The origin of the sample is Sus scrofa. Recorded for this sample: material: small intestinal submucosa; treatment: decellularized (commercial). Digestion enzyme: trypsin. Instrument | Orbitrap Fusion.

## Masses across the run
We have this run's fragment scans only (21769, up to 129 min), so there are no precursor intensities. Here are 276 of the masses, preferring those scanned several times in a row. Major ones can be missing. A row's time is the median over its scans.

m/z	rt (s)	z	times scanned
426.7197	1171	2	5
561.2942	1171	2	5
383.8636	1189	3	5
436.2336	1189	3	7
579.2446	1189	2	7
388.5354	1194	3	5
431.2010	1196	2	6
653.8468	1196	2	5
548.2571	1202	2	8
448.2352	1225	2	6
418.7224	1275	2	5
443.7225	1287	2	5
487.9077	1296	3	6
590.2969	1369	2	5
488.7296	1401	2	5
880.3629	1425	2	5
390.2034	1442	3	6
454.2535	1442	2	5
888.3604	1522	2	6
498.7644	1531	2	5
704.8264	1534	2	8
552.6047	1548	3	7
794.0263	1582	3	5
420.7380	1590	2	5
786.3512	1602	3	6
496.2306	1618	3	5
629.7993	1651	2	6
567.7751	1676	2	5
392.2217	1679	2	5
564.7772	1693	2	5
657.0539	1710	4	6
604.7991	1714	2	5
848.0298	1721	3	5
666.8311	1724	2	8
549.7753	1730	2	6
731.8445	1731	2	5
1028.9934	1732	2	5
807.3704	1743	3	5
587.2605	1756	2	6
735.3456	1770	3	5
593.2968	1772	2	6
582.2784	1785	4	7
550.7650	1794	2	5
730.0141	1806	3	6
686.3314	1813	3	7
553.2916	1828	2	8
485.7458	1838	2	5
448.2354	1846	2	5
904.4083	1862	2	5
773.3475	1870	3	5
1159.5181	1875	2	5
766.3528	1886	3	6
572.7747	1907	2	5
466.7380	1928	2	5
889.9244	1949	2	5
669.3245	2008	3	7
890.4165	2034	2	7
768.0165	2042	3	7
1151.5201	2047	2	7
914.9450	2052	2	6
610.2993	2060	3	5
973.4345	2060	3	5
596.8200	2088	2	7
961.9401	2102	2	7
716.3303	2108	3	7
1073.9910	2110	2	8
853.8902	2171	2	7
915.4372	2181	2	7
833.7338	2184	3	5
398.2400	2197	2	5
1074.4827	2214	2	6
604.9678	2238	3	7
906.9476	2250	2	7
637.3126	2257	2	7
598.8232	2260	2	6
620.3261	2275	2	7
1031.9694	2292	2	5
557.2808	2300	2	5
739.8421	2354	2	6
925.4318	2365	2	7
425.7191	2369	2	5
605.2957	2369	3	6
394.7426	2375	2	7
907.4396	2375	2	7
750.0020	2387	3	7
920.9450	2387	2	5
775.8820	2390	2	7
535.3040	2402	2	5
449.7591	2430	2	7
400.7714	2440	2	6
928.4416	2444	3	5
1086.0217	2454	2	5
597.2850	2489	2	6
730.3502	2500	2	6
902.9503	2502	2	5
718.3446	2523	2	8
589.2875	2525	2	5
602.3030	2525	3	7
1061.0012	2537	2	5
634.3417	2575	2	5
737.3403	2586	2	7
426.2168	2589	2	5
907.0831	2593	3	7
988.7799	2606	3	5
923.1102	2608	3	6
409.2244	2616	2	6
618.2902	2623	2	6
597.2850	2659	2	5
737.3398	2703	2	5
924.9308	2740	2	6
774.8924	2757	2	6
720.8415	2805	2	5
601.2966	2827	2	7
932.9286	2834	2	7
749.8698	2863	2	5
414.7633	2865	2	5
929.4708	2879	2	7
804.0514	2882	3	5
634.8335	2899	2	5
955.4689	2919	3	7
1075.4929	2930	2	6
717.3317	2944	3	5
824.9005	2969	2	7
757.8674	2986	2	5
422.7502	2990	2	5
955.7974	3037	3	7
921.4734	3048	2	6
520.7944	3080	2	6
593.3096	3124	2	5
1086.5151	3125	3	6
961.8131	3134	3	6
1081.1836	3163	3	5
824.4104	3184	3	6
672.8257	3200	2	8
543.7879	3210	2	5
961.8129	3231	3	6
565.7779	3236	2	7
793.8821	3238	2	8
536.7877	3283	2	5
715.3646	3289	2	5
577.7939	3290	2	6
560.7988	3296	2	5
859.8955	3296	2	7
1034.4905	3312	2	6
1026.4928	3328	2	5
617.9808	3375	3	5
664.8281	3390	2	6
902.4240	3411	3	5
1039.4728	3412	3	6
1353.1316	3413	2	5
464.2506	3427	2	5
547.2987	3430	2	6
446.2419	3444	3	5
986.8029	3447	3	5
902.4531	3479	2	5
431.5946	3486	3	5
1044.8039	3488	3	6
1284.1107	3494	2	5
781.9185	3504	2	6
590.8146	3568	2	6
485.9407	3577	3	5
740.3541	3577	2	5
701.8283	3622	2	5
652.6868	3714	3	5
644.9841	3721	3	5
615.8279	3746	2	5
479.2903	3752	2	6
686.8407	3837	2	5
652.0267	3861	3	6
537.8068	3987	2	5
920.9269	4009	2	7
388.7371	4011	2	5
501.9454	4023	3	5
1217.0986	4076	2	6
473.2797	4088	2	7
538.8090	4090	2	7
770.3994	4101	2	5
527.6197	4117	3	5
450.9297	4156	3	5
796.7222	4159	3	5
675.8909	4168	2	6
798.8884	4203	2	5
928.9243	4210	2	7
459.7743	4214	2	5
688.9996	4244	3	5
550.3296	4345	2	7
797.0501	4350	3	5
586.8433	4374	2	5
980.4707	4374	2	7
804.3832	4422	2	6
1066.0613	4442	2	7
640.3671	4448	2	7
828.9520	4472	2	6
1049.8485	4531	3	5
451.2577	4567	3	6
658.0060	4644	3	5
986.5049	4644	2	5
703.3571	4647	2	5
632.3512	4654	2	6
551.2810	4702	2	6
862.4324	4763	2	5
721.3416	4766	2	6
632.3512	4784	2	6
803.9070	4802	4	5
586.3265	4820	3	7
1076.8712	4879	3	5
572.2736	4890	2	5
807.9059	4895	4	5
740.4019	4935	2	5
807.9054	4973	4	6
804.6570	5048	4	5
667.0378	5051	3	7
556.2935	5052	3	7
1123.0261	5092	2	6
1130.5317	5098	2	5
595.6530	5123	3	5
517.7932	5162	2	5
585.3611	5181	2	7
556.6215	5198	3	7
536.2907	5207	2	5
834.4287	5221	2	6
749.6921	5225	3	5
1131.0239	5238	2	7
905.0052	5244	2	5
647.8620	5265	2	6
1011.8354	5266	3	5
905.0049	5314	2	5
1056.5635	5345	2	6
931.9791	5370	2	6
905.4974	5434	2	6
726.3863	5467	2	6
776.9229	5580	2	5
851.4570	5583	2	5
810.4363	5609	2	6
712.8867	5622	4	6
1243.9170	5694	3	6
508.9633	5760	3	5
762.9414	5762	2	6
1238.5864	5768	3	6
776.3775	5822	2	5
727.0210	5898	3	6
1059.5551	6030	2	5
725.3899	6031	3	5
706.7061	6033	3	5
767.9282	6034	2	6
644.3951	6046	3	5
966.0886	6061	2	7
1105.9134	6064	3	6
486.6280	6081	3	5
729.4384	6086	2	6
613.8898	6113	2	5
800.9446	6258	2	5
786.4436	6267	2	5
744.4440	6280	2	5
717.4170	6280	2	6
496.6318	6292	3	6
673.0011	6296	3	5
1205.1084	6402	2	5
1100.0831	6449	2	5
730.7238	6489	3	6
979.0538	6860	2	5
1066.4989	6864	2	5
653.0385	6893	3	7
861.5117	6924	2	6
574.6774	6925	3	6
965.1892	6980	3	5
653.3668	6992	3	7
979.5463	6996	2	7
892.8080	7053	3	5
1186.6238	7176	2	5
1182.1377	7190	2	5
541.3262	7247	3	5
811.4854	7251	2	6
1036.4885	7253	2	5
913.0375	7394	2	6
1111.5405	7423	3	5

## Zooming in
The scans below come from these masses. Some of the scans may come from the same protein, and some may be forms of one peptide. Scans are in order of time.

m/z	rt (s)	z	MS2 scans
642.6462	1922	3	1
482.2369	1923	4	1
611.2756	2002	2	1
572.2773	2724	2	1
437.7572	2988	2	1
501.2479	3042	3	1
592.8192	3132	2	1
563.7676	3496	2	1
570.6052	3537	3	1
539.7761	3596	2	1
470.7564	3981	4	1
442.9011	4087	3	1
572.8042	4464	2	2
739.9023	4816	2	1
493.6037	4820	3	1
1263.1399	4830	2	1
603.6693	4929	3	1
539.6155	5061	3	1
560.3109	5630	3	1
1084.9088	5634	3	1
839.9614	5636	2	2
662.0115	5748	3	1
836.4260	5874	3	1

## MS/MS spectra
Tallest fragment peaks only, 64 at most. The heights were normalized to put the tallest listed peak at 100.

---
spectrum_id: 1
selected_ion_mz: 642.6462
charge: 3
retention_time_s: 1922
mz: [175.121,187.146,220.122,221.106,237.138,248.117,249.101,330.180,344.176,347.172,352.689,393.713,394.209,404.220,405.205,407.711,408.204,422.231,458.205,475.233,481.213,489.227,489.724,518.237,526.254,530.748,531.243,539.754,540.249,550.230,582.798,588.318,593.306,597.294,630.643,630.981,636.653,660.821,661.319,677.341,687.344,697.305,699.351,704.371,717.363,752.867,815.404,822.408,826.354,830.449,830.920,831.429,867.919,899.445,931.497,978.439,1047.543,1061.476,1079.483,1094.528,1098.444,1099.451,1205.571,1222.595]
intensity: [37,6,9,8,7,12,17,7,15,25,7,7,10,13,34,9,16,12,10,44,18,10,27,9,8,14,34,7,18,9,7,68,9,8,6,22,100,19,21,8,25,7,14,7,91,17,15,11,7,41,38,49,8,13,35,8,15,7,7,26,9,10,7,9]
Marked peaks:
mz,ion
175.121,y1
347.172,y3
475.233,y4
588.318,y5
717.363,y6
830.449,y7
931.497,y8
1094.528,y9
1222.595,y10
752.867,y13²⁺
830.920,y14²⁺
899.445,y15²⁺
422.231,b3
704.371,b6
352.689,b6²⁺
458.205,y4-NH3
699.351,y6-H2O
1205.571,y10-NH3
822.408,y14-NH3²⁺
248.117,b2-H2O
249.101,b2-NH3
404.220,b3-H2O
405.205,b3-NH3
687.344,b6-NH3
344.176,b6-NH3²⁺
815.404,b7-NH3
407.711,b7-H2O²⁺
408.204,b7-NH3²⁺
978.439,b8-NH3
489.227,b8-H2O²⁺
489.724,b8-NH3²⁺
1079.483,b9-NH3
539.754,b9-H2O²⁺
540.249,b9-NH3²⁺
660.821,b11-H2O²⁺
636.653,p-H2O³⁺
661.319,b11-H2O²⁺ isotope
Candidate peptides: {"QHRPGQQM[Dioxidation]TLEIQGDR": 0.90}
Protein: a variant or close relative of Complement C3 (C3, P01025)

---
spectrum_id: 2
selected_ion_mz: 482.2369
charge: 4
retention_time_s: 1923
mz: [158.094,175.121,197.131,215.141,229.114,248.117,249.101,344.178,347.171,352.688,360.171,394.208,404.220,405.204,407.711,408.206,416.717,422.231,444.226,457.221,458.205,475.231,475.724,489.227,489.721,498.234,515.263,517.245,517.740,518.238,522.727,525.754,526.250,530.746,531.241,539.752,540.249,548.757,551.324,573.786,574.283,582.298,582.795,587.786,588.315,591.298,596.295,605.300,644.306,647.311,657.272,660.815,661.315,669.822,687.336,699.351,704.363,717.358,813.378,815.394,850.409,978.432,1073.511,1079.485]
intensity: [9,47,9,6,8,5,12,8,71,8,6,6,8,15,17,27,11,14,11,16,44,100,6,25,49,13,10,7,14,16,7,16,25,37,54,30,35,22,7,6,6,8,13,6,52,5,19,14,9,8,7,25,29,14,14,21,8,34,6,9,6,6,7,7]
The same neutral mass as scan 1, in a different charge state and at about the same time. The peaks in common include that scan's b3, b6, b6²⁺, y1, y3, y4, y5 and y6.
Marked peaks:
mz,ion
175.121,y1
347.171,y3
475.231,y4
588.315,y5
717.358,y6
422.231,b3
704.363,b6
352.688,b6²⁺
416.717,b7²⁺
498.234,b8²⁺
548.757,b9²⁺
605.300,b10²⁺
669.822,b11²⁺
158.094,y1-NH3
457.221,y4-H2O
458.205,y4-NH3
229.114,y4-H2O²⁺
699.351,y6-H2O
248.117,b2-H2O
249.101,b2-NH3
404.220,b3-H2O
405.204,b3-NH3
687.336,b6-NH3
815.394,b7-NH3
407.711,b7-H2O²⁺
408.206,b7-NH3²⁺
978.432,b8-NH3
489.227,b8-H2O²⁺
489.721,b8-NH3²⁺
1079.485,b9-NH3
539.752,b9-H2O²⁺
540.249,b9-NH3²⁺
596.295,b10-H2O²⁺
660.815,b11-H2O²⁺
197.131,internal TL-H2O
215.141,internal TL
661.315,b11-H2O²⁺ isotope
Candidate peptides: {"QHRPGQQM[Dioxidation]TLEIQGDR": 0.90}
Protein: a variant or close relative of Complement C3 (C3, P01025)

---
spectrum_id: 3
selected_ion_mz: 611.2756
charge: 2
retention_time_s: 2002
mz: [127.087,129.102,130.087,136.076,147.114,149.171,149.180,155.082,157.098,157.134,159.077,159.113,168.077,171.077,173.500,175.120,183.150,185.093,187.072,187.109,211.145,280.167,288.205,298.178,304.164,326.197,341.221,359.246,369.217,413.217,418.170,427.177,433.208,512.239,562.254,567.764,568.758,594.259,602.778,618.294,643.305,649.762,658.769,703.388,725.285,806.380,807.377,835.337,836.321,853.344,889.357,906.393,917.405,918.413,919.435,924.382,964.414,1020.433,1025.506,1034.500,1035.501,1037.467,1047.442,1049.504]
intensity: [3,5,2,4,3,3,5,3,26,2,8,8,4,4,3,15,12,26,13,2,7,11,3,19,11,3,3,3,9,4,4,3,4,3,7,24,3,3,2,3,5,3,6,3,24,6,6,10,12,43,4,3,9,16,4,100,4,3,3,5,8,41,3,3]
Marked peaks:
mz,ion
175.120,y1
304.164,y2
433.208,y3
562.254,y4
725.285,y5
853.344,y6
427.177,y6²⁺
924.382,y7
1037.467,y8
567.764,y9²⁺
185.093,b2
298.178,b3
369.217,b4
1047.442,b9
835.337,y6-H2O
836.321,y6-NH3
418.170,y6-H2O²⁺
1020.433,y8-NH3
280.167,b3-H2O
157.098,a2
341.221,a4
183.150,internal PL-CO
211.145,internal PL
Candidate peptides: {"SPLAQM[Dioxidation]EEER": 0.90}
Protein: Septin (SEPTIN7, F1SIK9)

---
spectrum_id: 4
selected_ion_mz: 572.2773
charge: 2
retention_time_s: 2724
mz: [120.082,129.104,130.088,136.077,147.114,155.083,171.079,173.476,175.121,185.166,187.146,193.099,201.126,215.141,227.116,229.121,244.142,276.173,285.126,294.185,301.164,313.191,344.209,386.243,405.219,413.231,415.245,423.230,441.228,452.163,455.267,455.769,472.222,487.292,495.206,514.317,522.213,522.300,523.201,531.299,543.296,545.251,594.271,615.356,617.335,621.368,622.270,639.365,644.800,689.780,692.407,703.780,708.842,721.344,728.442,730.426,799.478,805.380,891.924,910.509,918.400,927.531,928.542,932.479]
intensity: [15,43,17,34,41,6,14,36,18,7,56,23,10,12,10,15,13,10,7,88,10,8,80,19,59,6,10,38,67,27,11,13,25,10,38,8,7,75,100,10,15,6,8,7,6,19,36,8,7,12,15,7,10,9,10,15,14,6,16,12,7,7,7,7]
Marked peaks:
mz,ion
147.114,y1
294.185,y2
423.230,y3
522.300,y4
621.368,y5
692.407,y6
244.142,b2
301.164,b3
452.163,b4
523.201,b5
622.270,b6
721.344,b7
129.104,y1-H2O
130.088,y1-NH3
276.173,y2-H2O
405.219,y3-H2O
227.116,b2-NH3
495.206,a5
594.271,a6
201.126,internal VE-CO
229.121,internal VE
120.082,imm F
Candidate peptides: {"SRGC[Trioxidation]AVVEFK": 0.90}
Protein: Heterogeneous nuclear ribonucleoprotein M (A0A8D1IKF8)

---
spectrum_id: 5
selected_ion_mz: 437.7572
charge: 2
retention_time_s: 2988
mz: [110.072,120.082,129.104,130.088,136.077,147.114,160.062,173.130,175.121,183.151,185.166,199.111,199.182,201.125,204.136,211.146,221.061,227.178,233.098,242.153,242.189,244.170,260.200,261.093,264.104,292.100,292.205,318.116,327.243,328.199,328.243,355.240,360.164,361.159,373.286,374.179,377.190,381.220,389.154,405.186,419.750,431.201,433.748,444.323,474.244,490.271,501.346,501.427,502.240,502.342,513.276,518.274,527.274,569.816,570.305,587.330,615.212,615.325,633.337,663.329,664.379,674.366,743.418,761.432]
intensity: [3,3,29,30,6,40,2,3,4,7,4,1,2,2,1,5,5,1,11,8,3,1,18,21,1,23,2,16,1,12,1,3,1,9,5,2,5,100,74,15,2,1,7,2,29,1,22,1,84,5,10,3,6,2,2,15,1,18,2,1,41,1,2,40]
Marked peaks:
mz,ion
147.114,y1
260.200,y2
373.286,y3
444.323,y4
501.346,y5
664.379,y6
761.432,y7
381.220,y7²⁺
211.146,b2
374.179,b3
431.201,b4
502.240,b5
615.325,b6
129.104,y1-H2O
130.088,y1-NH3
242.189,y2-H2O
183.151,a2
474.244,a5
587.330,a6
199.182,internal II-CO
221.061,internal M[Dioxidation]G
227.178,internal II
233.098,internal PM[Dioxidation]-CO
242.153,internal GAI
261.093,internal PM[Dioxidation]
292.100,internal M[Dioxidation]GA
318.116,internal PM[Dioxidation]G
355.240,internal GAII
389.154,internal PM[Dioxidation]GA
405.186,internal M[Dioxidation]GAI
Candidate peptides: {"LPM[Dioxidation]GAIIK": 0.90}
Protein: Amine oxidase [flavin-containing] A (MAOA, Q6Q2J0)

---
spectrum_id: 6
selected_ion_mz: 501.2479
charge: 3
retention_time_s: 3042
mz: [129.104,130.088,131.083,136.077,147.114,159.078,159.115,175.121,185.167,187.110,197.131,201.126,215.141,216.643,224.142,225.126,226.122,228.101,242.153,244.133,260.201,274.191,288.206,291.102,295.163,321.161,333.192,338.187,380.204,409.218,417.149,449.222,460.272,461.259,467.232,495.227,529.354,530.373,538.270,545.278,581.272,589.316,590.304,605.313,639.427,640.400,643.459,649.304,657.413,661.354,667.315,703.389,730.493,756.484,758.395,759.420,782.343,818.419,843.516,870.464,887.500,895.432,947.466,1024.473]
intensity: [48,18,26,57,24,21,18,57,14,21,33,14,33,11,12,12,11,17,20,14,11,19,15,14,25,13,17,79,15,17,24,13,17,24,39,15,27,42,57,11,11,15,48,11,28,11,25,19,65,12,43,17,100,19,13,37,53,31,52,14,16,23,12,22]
Marked peaks:
mz,ion
175.121,y1
338.187,y2
467.232,y3
538.270,y4
667.315,y5
782.343,y6
895.432,y7
1024.473,y8
581.272,y9²⁺
242.153,b2
321.161,y2-NH3
449.222,y3-H2O
649.304,y5-H2O
224.142,b2-H2O
225.126,b2-NH3
460.272,b4-H2O
461.259,b4-NH3
589.316,b5-H2O
590.304,b5-NH3
295.163,b5-H2O²⁺
703.389,b6-NH3
818.419,b7-NH3
409.218,b7-H2O²⁺
947.466,b8-NH3
495.227,internal HELD
136.077,imm Y
Candidate peptides: {"QLVHELDEAEYR": 0.99}
Protein: Proteasome activator complex subunit 1 (PSME1, Q64L94)

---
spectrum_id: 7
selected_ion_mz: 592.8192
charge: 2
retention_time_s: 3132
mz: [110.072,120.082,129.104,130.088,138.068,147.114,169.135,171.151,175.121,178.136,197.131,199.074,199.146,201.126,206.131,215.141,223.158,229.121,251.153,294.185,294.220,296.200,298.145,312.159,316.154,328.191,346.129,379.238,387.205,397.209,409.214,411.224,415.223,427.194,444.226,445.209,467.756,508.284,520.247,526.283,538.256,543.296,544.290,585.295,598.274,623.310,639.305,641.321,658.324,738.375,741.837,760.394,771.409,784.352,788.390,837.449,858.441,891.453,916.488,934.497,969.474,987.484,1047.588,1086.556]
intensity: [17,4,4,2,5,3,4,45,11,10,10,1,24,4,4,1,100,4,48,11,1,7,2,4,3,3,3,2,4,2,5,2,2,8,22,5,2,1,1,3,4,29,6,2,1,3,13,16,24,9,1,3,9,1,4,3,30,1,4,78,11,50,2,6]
Marked peaks:
mz,ion
147.114,y1
294.185,y2
409.214,y3
538.256,y4
639.305,y5
738.375,y6
837.449,y7
934.497,y8
467.756,y8²⁺
1047.588,y9
251.153,b2
129.104,y1-H2O
130.088,y1-NH3
520.247,y4-H2O
916.488,y8-H2O
223.158,a2
169.135,internal PV-CO
197.131,internal PV
201.126,internal VT
296.200,internal PVV
346.129,internal TED
641.321,internal PVVTED
110.072,imm H
120.082,imm F
Candidate peptides: {"HIPVVTEDFK": 0.99}
Protein: Complement C3 (C3, P01025)
Probably mixed in: VVESLDVGPDR [z=2] - y1 175.121, b2 199.146, b3 328.191, y3 387.205, b4 415.223, y4 444.226, y5 543.296, y6 658.324, y7 771.409, y8 858.441, y9 987.484, y10 1086.556

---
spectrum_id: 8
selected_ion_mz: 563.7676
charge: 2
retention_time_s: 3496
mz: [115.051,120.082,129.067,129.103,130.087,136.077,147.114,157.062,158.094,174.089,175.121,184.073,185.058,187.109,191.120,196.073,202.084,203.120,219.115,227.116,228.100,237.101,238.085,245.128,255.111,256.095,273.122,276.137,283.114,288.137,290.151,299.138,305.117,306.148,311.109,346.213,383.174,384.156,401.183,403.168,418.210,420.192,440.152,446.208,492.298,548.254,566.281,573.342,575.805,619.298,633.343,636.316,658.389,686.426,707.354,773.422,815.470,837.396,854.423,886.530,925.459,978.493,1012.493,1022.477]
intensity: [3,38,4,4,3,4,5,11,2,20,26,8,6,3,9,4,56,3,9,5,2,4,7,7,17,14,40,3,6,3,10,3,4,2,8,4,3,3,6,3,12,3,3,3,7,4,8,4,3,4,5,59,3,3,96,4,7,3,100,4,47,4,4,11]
Marked peaks:
mz,ion
175.121,y1
290.151,y2
418.210,y3
636.316,y5
707.354,y6
854.423,y7
925.459,y8
1012.493,y9
202.084,b2
273.122,b3
420.192,b4
837.396,b8
158.094,y1-NH3
401.183,y3-NH3
548.254,y4-NH3
184.073,b2-H2O
185.058,b2-NH3
255.111,b3-H2O
256.095,b3-NH3
403.168,b4-NH3
174.089,a2
245.128,a3
191.120,internal AF-CO
219.115,internal AF
276.137,internal FQ
288.137,internal SAF-H2O
306.148,internal SAF
120.082,imm F
Candidate peptides: {"NSAFAAFQDR": 0.99}
Protein: Complement C3 (C3, P01025)

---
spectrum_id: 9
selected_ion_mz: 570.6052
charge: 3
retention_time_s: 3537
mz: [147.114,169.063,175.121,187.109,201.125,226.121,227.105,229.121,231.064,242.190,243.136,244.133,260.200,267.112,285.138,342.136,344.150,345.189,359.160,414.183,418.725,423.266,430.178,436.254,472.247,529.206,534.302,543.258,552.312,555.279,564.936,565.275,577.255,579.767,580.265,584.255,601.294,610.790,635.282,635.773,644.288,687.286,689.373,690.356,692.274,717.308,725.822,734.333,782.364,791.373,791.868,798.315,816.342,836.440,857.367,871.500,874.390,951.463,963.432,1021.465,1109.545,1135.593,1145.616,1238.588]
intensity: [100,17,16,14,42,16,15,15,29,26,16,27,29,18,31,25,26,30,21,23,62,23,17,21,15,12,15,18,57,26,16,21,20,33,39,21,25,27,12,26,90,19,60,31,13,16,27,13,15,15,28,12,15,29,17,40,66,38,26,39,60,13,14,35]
Marked peaks:
mz,ion
147.114,y1
260.200,y2
423.266,y3
552.312,y4
689.373,y5
345.189,y5²⁺
836.440,y6
418.725,y6²⁺
951.463,y7
1109.545,y9
555.279,y9²⁺
1238.588,y10
791.373,y13²⁺
244.133,b2
359.160,b3
472.247,b4
601.294,b5
874.390,b8
1021.465,b9
579.767,b10²⁺
644.288,b11²⁺
725.822,b12²⁺
782.364,b13²⁺
242.190,y2-H2O
534.302,y4-H2O
610.790,y10-H2O²⁺
226.121,b2-H2O
227.105,b2-NH3
342.136,b3-NH3
857.367,b8-NH3
635.282,b11-H2O²⁺
635.773,b11-NH3²⁺
717.308,b12-NH3²⁺
564.936,p-NH3³⁺
201.125,internal DL-CO
229.121,internal DL
231.064,internal DD
243.136,internal LE
267.112,internal HE
285.138,internal FH
344.150,internal DDL
414.183,internal FHE
430.178,internal HEY
565.275,p-NH3³⁺ isotope
580.265,b10²⁺ isotope
791.868,y13²⁺ isotope
Candidate peptides: {"KDDLEGTDFHEYLK": 0.99}
Protein: GTPase, IMAP family member 4 (GIMAP4, A0A8D0I2N2)

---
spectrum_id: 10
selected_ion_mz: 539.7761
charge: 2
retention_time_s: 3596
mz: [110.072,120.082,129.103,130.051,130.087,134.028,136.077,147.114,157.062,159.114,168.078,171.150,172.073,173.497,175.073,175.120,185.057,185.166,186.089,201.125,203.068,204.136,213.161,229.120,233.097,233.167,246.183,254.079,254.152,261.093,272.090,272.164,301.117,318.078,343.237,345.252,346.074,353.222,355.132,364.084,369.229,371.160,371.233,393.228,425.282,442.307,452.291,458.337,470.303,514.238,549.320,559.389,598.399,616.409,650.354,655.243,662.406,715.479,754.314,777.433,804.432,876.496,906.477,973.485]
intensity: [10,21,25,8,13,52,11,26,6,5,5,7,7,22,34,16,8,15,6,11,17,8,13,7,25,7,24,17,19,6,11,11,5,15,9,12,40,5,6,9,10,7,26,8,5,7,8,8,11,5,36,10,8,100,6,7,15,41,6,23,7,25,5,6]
Marked peaks:
mz,ion
147.114,y1
246.183,y2
345.252,y3
458.337,y4
559.389,y5
616.409,y6
715.479,y7
876.496,y8
203.068,b2
364.084,b3
129.103,y1-H2O
130.087,y1-NH3
598.399,y6-H2O
185.057,b2-H2O
346.074,b3-H2O
175.073,a2
254.152,internal GTL-H2O
272.164,internal GTL
371.233,internal VGTL
Candidate peptides: {"DSC[Carboxymethyl]VGTLVVK": 0.99}
Protein: Complement C3 (C3, P01025)

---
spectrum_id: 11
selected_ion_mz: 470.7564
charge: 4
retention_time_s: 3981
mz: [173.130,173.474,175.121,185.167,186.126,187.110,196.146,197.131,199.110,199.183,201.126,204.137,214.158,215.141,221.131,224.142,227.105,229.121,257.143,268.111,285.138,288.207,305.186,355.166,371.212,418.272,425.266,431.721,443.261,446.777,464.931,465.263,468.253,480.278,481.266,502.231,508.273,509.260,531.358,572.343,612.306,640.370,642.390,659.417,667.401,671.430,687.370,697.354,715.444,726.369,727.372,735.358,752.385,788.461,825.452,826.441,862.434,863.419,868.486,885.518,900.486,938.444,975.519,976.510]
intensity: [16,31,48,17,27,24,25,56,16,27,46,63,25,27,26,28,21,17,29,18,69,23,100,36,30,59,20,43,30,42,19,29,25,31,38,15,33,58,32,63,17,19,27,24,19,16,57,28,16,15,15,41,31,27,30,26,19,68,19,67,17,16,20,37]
Marked peaks:
mz,ion
175.121,y1
288.207,y2
425.266,y3
572.343,y4
687.370,y5
900.486,y7
229.121,b2
697.354,y12-NH3²⁺
201.126,a2
Candidate peptides: {"VELKPGENLNVN[Deamidated]FHLR": 0.85}
Protein: Complement C3 (C3, P01025)

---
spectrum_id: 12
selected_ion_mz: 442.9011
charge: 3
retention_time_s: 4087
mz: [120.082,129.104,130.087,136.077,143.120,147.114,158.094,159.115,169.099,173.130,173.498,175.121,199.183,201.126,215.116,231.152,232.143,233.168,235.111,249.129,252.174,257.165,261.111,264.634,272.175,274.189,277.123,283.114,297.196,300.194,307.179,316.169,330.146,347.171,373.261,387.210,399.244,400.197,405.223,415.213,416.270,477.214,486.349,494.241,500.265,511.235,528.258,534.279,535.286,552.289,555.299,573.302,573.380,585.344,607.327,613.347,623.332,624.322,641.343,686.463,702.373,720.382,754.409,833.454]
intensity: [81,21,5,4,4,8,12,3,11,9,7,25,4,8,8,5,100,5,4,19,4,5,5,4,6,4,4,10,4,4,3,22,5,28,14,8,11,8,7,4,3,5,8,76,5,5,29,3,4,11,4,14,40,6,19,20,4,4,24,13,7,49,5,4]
Marked peaks:
mz,ion
175.121,y1
232.143,y2
347.171,y3
494.241,y4
607.327,y5
277.123,b2
405.223,b3
720.382,b6
158.094,y1-NH3
215.116,y2-NH3
330.146,y3-NH3
477.214,y4-NH3
387.210,b3-H2O
555.299,b5-H2O
702.373,b6-H2O
249.129,a2
169.099,internal PA
297.196,internal KPA
316.169,internal PAF
120.082,imm F
Candidate peptides: {"M[Dioxidation]LKPAFIFDGR": 0.90}
Protein: UDP-glucose 6-dehydrogenase (UGDH, I3LIM2)

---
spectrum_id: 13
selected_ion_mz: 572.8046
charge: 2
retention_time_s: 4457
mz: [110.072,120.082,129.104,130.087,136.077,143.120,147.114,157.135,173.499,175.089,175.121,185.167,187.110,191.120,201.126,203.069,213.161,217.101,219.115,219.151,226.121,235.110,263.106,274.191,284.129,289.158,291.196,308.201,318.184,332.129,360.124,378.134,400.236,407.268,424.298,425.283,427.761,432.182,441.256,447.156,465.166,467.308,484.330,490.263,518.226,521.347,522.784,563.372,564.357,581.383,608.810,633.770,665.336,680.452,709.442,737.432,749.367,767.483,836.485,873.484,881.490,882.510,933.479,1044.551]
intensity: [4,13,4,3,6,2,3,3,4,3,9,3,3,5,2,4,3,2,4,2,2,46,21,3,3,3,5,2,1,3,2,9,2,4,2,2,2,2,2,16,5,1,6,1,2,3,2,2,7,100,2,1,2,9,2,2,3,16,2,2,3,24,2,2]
Marked peaks:
mz,ion
175.121,y1
274.191,y2
484.330,y4
581.383,y5
291.196,y5²⁺
680.452,y6
767.483,y7
882.510,y8
263.106,b2
378.134,b3
465.166,b4
564.357,y5-NH3
360.124,b3-H2O
447.156,b4-H2O
235.110,a2
185.167,internal IV-CO
187.110,internal SV
203.069,internal DS
213.161,internal IV
308.201,internal PPI
407.268,internal VPPI
120.082,imm F
Candidate peptides: {"DFDSVPPIVR": 0.99}
Protein: Complement C3 (C3, P01025)

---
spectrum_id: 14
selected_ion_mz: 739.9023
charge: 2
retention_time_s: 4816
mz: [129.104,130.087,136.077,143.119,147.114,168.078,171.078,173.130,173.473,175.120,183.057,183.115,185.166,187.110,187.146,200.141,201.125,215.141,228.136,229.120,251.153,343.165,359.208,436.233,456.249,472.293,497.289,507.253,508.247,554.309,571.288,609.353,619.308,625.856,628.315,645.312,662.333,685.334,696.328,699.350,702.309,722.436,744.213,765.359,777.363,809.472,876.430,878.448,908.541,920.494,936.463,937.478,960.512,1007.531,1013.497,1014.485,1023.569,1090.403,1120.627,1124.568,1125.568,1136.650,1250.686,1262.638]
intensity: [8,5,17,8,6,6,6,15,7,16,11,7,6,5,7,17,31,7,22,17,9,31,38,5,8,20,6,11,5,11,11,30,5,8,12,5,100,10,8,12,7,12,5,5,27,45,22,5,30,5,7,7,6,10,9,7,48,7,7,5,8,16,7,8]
Marked peaks:
mz,ion
175.120,y1
359.208,y3
472.293,y4
609.353,y5
722.436,y6
809.472,y7
908.541,y8
1023.569,y9
1136.650,y10
1250.686,y11
625.856,y11²⁺
229.120,b2
343.165,b3
456.249,b4
571.288,b5
1007.531,b9
1120.627,b10
201.125,a2
187.110,internal VS
200.141,internal LN-CO
228.136,internal LN
251.153,internal IH
Candidate peptides: {"DLNLDVSIHLPSR": 0.99}
Protein: Complement C3 (C3, P01025)

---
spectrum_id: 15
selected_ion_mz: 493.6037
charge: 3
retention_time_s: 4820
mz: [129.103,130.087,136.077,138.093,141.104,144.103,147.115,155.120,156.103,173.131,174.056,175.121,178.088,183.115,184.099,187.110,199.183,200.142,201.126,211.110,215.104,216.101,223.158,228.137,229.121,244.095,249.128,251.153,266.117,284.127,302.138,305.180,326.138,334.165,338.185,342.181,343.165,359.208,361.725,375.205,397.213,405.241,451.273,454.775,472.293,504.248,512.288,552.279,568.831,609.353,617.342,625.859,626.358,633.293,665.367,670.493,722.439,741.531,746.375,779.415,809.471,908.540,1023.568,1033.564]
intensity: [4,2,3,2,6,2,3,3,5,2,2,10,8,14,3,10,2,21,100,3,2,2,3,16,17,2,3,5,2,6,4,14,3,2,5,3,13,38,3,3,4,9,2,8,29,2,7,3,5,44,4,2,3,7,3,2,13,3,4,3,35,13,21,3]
Same neutral mass as scan 14, in a different charge state and at about the same time. The peaks in common include scan 14's y3, y4, y5, y6, y7, y8, y9 and y11²⁺.
Marked peaks:
mz,ion
175.121,y1
359.208,y3
472.293,y4
609.353,y5
305.180,y5²⁺
722.439,y6
361.725,y6²⁺
809.471,y7
405.241,y7²⁺
908.540,y8
454.775,y8²⁺
1023.568,y9
512.288,y9²⁺
568.831,y10²⁺
625.859,y11²⁺
229.121,b2
343.165,b3
342.181,y3-NH3
228.137,y4-NH3²⁺
617.342,y11-NH3²⁺
211.110,b2-H2O
326.138,b3-NH3
201.126,a2
187.110,internal VS
215.104,internal DV
223.158,internal IH-CO
251.153,internal IH
284.127,internal DVS-H2O
302.138,internal DVS
338.185,internal SIH
451.273,internal SIHL
626.358,y11²⁺ isotope
Candidate peptides: {"DLNLDVSIHLPSR": 0.99}
Protein: Complement C3 (C3, P01025)

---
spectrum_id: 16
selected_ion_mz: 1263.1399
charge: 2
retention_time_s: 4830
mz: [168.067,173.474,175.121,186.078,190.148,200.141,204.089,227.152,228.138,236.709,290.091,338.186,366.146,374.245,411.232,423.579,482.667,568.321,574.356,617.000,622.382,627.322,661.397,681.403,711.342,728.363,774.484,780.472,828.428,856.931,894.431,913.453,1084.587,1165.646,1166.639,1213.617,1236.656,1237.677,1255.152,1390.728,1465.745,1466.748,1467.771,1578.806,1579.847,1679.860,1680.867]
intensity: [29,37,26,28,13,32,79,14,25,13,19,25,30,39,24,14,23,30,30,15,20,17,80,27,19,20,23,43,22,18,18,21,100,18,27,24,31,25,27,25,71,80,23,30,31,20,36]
Marked peaks:
mz,ion
374.245,y3
574.356,y5
661.397,y6
774.484,y7
1165.646,y10
1236.656,y11
1465.745,y13
1578.806,y14
1679.860,y15
228.138,b2
411.232,b4-NH3
728.363,b7-NH3
828.428,b8-H2O
200.141,a2
1466.748,y13 isotope
1680.867,y15 isotope
Candidate peptides: {"QVLSSETTTLNN[Deamidated]ANNYLSTVNIK": 0.35, "QVLSSETTTLN[Deamidated]NANNYLSTVNIK": 0.25, "QVLSSETTTLNNANN[Deamidated]YLSTVNIK": 0.10, "QVLSSETTTLNNAN[Deamidated]NYLSTVNIK": 0.10}
Protein: Complement C3 (C3, P01025)

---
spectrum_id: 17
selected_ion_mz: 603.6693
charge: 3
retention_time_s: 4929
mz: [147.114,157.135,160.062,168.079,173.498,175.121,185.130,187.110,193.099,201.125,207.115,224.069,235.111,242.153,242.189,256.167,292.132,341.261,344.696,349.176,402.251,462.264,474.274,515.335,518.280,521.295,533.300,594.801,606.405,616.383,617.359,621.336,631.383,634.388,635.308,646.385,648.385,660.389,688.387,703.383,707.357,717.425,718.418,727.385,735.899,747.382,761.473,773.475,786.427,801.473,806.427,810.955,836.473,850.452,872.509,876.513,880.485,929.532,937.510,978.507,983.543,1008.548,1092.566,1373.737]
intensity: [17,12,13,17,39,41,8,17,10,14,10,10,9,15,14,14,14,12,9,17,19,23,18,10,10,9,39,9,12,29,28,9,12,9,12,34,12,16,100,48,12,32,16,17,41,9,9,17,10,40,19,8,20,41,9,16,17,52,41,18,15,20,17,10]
Marked peaks:
mz,ion
147.114,y1
349.176,y3
462.264,y4
533.300,y5
646.385,y6
717.425,y7
880.485,y8
937.510,y9
1008.548,y10
518.280,b4
688.387,b6
344.696,b6²⁺
801.473,b7
872.509,b8
929.532,b9
660.389,a6
773.475,a7
242.153,internal IAG
256.167,internal AIA
292.132,internal AGY
Candidate peptides: {"RPYTVAIAGYALALSDK": 0.99}
Protein: Complement C3 (C3, P01025)
Probably mixed in: LKVPPAINQFTQALDR [z=3] - y1 175.121, b2 242.189, b3 341.261, y4 474.274, b6 606.405, y6 703.383, y7 850.452, y8 978.507, y12 1373.737

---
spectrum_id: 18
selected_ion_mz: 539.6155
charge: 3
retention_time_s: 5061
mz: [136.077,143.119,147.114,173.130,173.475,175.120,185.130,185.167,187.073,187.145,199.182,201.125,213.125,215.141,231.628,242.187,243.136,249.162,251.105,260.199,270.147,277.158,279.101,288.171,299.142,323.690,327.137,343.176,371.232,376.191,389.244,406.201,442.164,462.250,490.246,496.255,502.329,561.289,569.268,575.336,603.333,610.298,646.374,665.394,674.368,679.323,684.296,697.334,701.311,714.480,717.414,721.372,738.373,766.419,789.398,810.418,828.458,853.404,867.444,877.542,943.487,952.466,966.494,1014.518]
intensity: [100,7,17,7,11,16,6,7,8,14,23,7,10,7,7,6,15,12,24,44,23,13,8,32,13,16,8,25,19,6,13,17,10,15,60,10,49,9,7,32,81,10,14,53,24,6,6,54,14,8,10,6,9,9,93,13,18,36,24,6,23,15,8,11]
Marked peaks:
mz,ion
147.114,y1
260.199,y2
389.244,y3
502.329,y4
665.394,y5
828.458,y6
943.487,y7
1014.518,y8
343.176,b3
490.246,b4
603.333,b5
674.368,b6
789.398,b7
952.466,b8
242.187,y2-H2O
371.232,y3-H2O
462.250,a4
575.336,a5
646.374,a6
185.130,internal LA
187.073,internal AD
215.141,internal LE-CO
243.136,internal LE
249.162,internal YL-CO
251.105,internal DY-CO
277.158,internal YL
279.101,internal DY
299.142,internal YY-CO
327.137,internal YY
376.191,internal DFL
406.201,internal YLE
442.164,internal DYY
569.268,internal YYLE
136.077,imm Y
Candidate peptides: {"ARDFLADYYLELK": 0.99}
Protein: Complement C3 (C3, P01025)

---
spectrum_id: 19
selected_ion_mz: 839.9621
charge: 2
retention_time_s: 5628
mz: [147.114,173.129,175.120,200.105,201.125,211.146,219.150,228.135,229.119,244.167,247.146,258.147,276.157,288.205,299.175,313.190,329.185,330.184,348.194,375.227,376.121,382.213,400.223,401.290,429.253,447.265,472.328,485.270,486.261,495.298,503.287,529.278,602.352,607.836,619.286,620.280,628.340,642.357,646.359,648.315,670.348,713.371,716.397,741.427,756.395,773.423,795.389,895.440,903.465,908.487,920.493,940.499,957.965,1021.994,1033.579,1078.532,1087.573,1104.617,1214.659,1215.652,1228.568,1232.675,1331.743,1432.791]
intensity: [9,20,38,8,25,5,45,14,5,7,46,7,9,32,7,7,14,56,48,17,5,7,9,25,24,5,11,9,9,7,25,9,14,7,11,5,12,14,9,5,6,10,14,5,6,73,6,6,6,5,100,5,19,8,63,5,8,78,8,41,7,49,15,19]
Marked peaks:
mz,ion
147.114,y1
276.157,y2
375.227,y3
503.287,y4
602.352,y5
716.397,y6
773.423,y7
920.493,y8
1033.579,y9
1104.617,y10
1232.675,y11
1331.743,y12
1432.791,y13
247.146,b2
348.194,b3
447.265,b4
646.359,b6
258.147,y2-H2O
485.270,y4-H2O
486.261,y4-NH3
756.395,y7-NH3
903.465,y8-NH3
1087.573,y10-NH3
1214.659,y11-H2O
1215.652,y11-NH3
607.836,y11-H2O²⁺
330.184,b3-H2O
429.253,b4-H2O
741.427,b7-H2O
219.150,a2
173.129,internal VT-CO
200.105,internal QA
201.125,internal VT
228.135,internal VQ
229.119,internal VE
299.175,internal VQA
313.190,internal QAL
329.185,internal TVQ
400.223,internal TVQA
Candidate peptides: {"FVTVQALFGNVQVEK": 0.99}
Protein: Complement C3 (C3, P01025)

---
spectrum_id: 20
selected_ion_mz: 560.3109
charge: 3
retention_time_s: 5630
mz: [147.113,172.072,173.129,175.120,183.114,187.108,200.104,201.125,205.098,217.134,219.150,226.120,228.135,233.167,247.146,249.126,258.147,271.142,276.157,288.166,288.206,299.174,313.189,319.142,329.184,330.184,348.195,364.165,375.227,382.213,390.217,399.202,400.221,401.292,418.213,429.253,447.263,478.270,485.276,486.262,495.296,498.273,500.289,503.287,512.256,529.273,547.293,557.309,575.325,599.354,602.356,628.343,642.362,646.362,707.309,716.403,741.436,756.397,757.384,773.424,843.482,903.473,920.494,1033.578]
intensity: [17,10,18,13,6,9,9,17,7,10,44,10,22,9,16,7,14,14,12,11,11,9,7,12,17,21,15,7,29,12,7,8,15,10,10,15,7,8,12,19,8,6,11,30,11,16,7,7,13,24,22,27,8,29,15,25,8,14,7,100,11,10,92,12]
Same neutral mass as scan 19, in a different charge state and at about the same time. Shared peaks include that scan's y2, y3, y4, y5, y6, y7, y8 and y9.
Marked peaks:
mz,ion
147.113,y1
276.157,y2
375.227,y3
503.287,y4
602.356,y5
716.403,y6
773.424,y7
920.494,y8
1033.578,y9
478.270,y13³⁺
247.146,b2
348.195,b3
447.263,b4
575.325,b5
646.362,b6
258.147,y2-H2O
485.276,y4-H2O
486.262,y4-NH3
756.397,y7-NH3
903.473,y8-NH3
330.184,b3-H2O
429.253,b4-H2O
557.309,b5-H2O
741.436,b7-H2O
219.150,a2
172.072,internal GN
173.129,internal VT-CO
183.114,internal VT-H2O
200.104,internal QA
201.125,internal VT
205.098,internal FG
228.135,internal VQ
271.142,internal GNV
299.174,internal VQA
313.189,internal QAL
319.142,internal FGN
329.184,internal TVQ
399.202,internal GNVQ
400.221,internal TVQA
418.213,internal FGNV
Candidate peptides: {"FVTVQALFGNVQVEK": 0.99}
Protein: Complement C3 (C3, P01025)

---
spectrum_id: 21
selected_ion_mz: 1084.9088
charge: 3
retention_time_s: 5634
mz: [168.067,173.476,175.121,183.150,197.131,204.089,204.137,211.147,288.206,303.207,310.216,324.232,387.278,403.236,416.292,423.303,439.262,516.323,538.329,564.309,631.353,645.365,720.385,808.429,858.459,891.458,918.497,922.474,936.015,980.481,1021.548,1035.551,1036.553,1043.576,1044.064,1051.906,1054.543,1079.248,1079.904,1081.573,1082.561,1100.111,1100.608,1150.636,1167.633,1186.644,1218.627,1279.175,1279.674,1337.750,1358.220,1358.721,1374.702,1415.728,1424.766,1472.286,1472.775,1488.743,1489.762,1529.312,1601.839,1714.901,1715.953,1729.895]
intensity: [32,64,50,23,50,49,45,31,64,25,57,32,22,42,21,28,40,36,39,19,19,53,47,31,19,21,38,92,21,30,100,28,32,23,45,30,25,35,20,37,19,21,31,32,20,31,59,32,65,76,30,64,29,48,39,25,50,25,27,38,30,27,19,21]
Marked peaks:
mz,ion
204.137,y2
303.207,y3
416.292,y4
645.365,y6
918.497,y9
1081.573,y10
1218.627,y11
1374.702,y13
1488.743,y14
1601.839,y15
1714.901,y16
936.015,y18²⁺
1043.576,y20²⁺
1100.111,y21²⁺
1150.636,y22²⁺
1279.175,y25²⁺
1358.220,y27²⁺
1415.728,y28²⁺
1472.286,y29²⁺
197.131,b2
310.216,b3
423.303,b4
538.329,b5
1054.543,b11
1167.633,b12
1036.553,b11-H2O
1079.248,p-NH3³⁺
324.232,internal PII
439.262,internal PIID
1100.608,y21²⁺ isotope
1279.674,y25²⁺ isotope
1358.721,y27²⁺ isotope
1472.775,y29²⁺ isotope
Candidate peptides: {"VPIIDGTGEATLSQGVLLNGVHYSSVNDLVGK": 0.99}
Protein: Complement C3 (C3, P01025)

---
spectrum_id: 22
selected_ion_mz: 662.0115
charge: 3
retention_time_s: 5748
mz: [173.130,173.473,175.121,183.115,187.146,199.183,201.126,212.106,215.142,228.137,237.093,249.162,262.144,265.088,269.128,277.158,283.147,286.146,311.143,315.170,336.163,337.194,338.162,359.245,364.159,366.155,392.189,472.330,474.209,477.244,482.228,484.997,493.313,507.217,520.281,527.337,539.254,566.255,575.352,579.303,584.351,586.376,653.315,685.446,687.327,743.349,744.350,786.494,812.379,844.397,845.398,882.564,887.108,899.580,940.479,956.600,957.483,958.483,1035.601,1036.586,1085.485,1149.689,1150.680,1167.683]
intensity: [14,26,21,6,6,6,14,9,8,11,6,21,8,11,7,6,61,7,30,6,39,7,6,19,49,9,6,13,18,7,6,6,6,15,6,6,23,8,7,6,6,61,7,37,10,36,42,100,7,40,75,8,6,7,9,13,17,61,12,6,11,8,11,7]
Marked peaks:
mz,ion
175.121,y1
359.245,y3
472.330,y4
586.376,y5
685.446,y6
786.494,y7
899.580,y8
956.600,y9
584.351,y11²⁺
311.143,b2
474.209,b3
1149.689,y11-H2O
1150.680,y11-NH3
575.352,y11-H2O²⁺
283.147,a2
269.128,internal PNG
315.170,internal TVN
392.189,internal YID
507.217,internal YIDD
Candidate peptides: {"FYYIDDPNGLTVNIIAR": 0.99}
Protein: Complement C3 (C3, P01025)

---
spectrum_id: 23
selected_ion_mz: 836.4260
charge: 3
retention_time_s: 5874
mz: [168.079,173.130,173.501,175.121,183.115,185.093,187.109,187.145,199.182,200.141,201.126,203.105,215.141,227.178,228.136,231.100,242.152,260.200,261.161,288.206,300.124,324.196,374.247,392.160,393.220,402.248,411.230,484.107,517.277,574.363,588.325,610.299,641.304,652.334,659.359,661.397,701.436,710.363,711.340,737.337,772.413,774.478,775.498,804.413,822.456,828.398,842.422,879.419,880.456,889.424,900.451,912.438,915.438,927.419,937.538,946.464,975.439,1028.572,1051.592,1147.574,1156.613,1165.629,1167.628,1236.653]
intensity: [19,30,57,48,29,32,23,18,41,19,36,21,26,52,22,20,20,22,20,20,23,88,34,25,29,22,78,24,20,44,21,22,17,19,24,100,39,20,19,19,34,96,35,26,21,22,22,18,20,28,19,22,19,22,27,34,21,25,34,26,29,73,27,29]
Marked peaks:
mz,ion
260.200,y2
374.247,y3
574.363,y5
661.397,y6
774.478,y7
937.538,y8
1051.592,y9
1165.629,y10
324.196,b3
411.230,b4
393.220,b4-H2O
912.438,b9-H2O
183.115,a2
392.160,internal NNY
Candidate peptides: {"[Gln->pyro-Glu]-QVLSSETTTLNNANNYLSTVNIK": 0.99}
Protein: Complement C3 (C3, P01025)

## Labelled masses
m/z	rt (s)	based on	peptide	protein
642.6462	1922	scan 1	QHRPGQQM[Dioxidation]TLEIQGDR	a variant or close relative of C3
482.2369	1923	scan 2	QHRPGQQM[Dioxidation]TLEIQGDR	a variant or close relative of C3
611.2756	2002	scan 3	SPLAQM[Dioxidation]EEER	SEPTIN7
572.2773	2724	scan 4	SRGC[Trioxidation]AVVEFK	Heterogeneous nuclear ribonucleoprotein M (A0A8D1IKF8)
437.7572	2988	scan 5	LPM[Dioxidation]GAIIK	MAOA
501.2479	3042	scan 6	QLVHELDEAEYR	PSME1
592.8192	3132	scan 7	HIPVVTEDFK	C3
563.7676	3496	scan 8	NSAFAAFQDR	C3
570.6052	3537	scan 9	KDDLEGTDFHEYLK	GIMAP4
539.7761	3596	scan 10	DSC[Carboxymethyl]VGTLVVK	C3
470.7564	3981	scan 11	VELKPGENLNVN[Deamidated]FHLR	C3
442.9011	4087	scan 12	M[Dioxidation]LKPAFIFDGR	UGDH
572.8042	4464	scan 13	DFDSVPPIVR	C3
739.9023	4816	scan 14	DLNLDVSIHLPSR	C3
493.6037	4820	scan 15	DLNLDVSIHLPSR	C3
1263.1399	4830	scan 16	QVLSSETTTLNN[Deamidated]ANNYLSTVNIK (site uncertain)	C3
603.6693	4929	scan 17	RPYTVAIAGYALALSDK	C3
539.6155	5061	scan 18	ARDFLADYYLELK	C3
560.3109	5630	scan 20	FVTVQALFGNVQVEK	C3
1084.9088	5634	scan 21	VPIIDGTGEATLSQGVLLNGVHYSSVNDLVGK	C3
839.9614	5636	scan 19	FVTVQALFGNVQVEK	C3
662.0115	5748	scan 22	FYYIDDPNGLTVNIIAR	C3
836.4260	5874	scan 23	[Gln->pyro-Glu]-QVLSSETTTLNNANNYLSTVNIK	C3

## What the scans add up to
- Scans 1, 2, 7, 8, 10, 11, 13, 14, 15, 16, 17, 18, 19, 20, 21, 22 and 23: 13 peptides of Complement C3 (C3, P01025) or of its close relatives.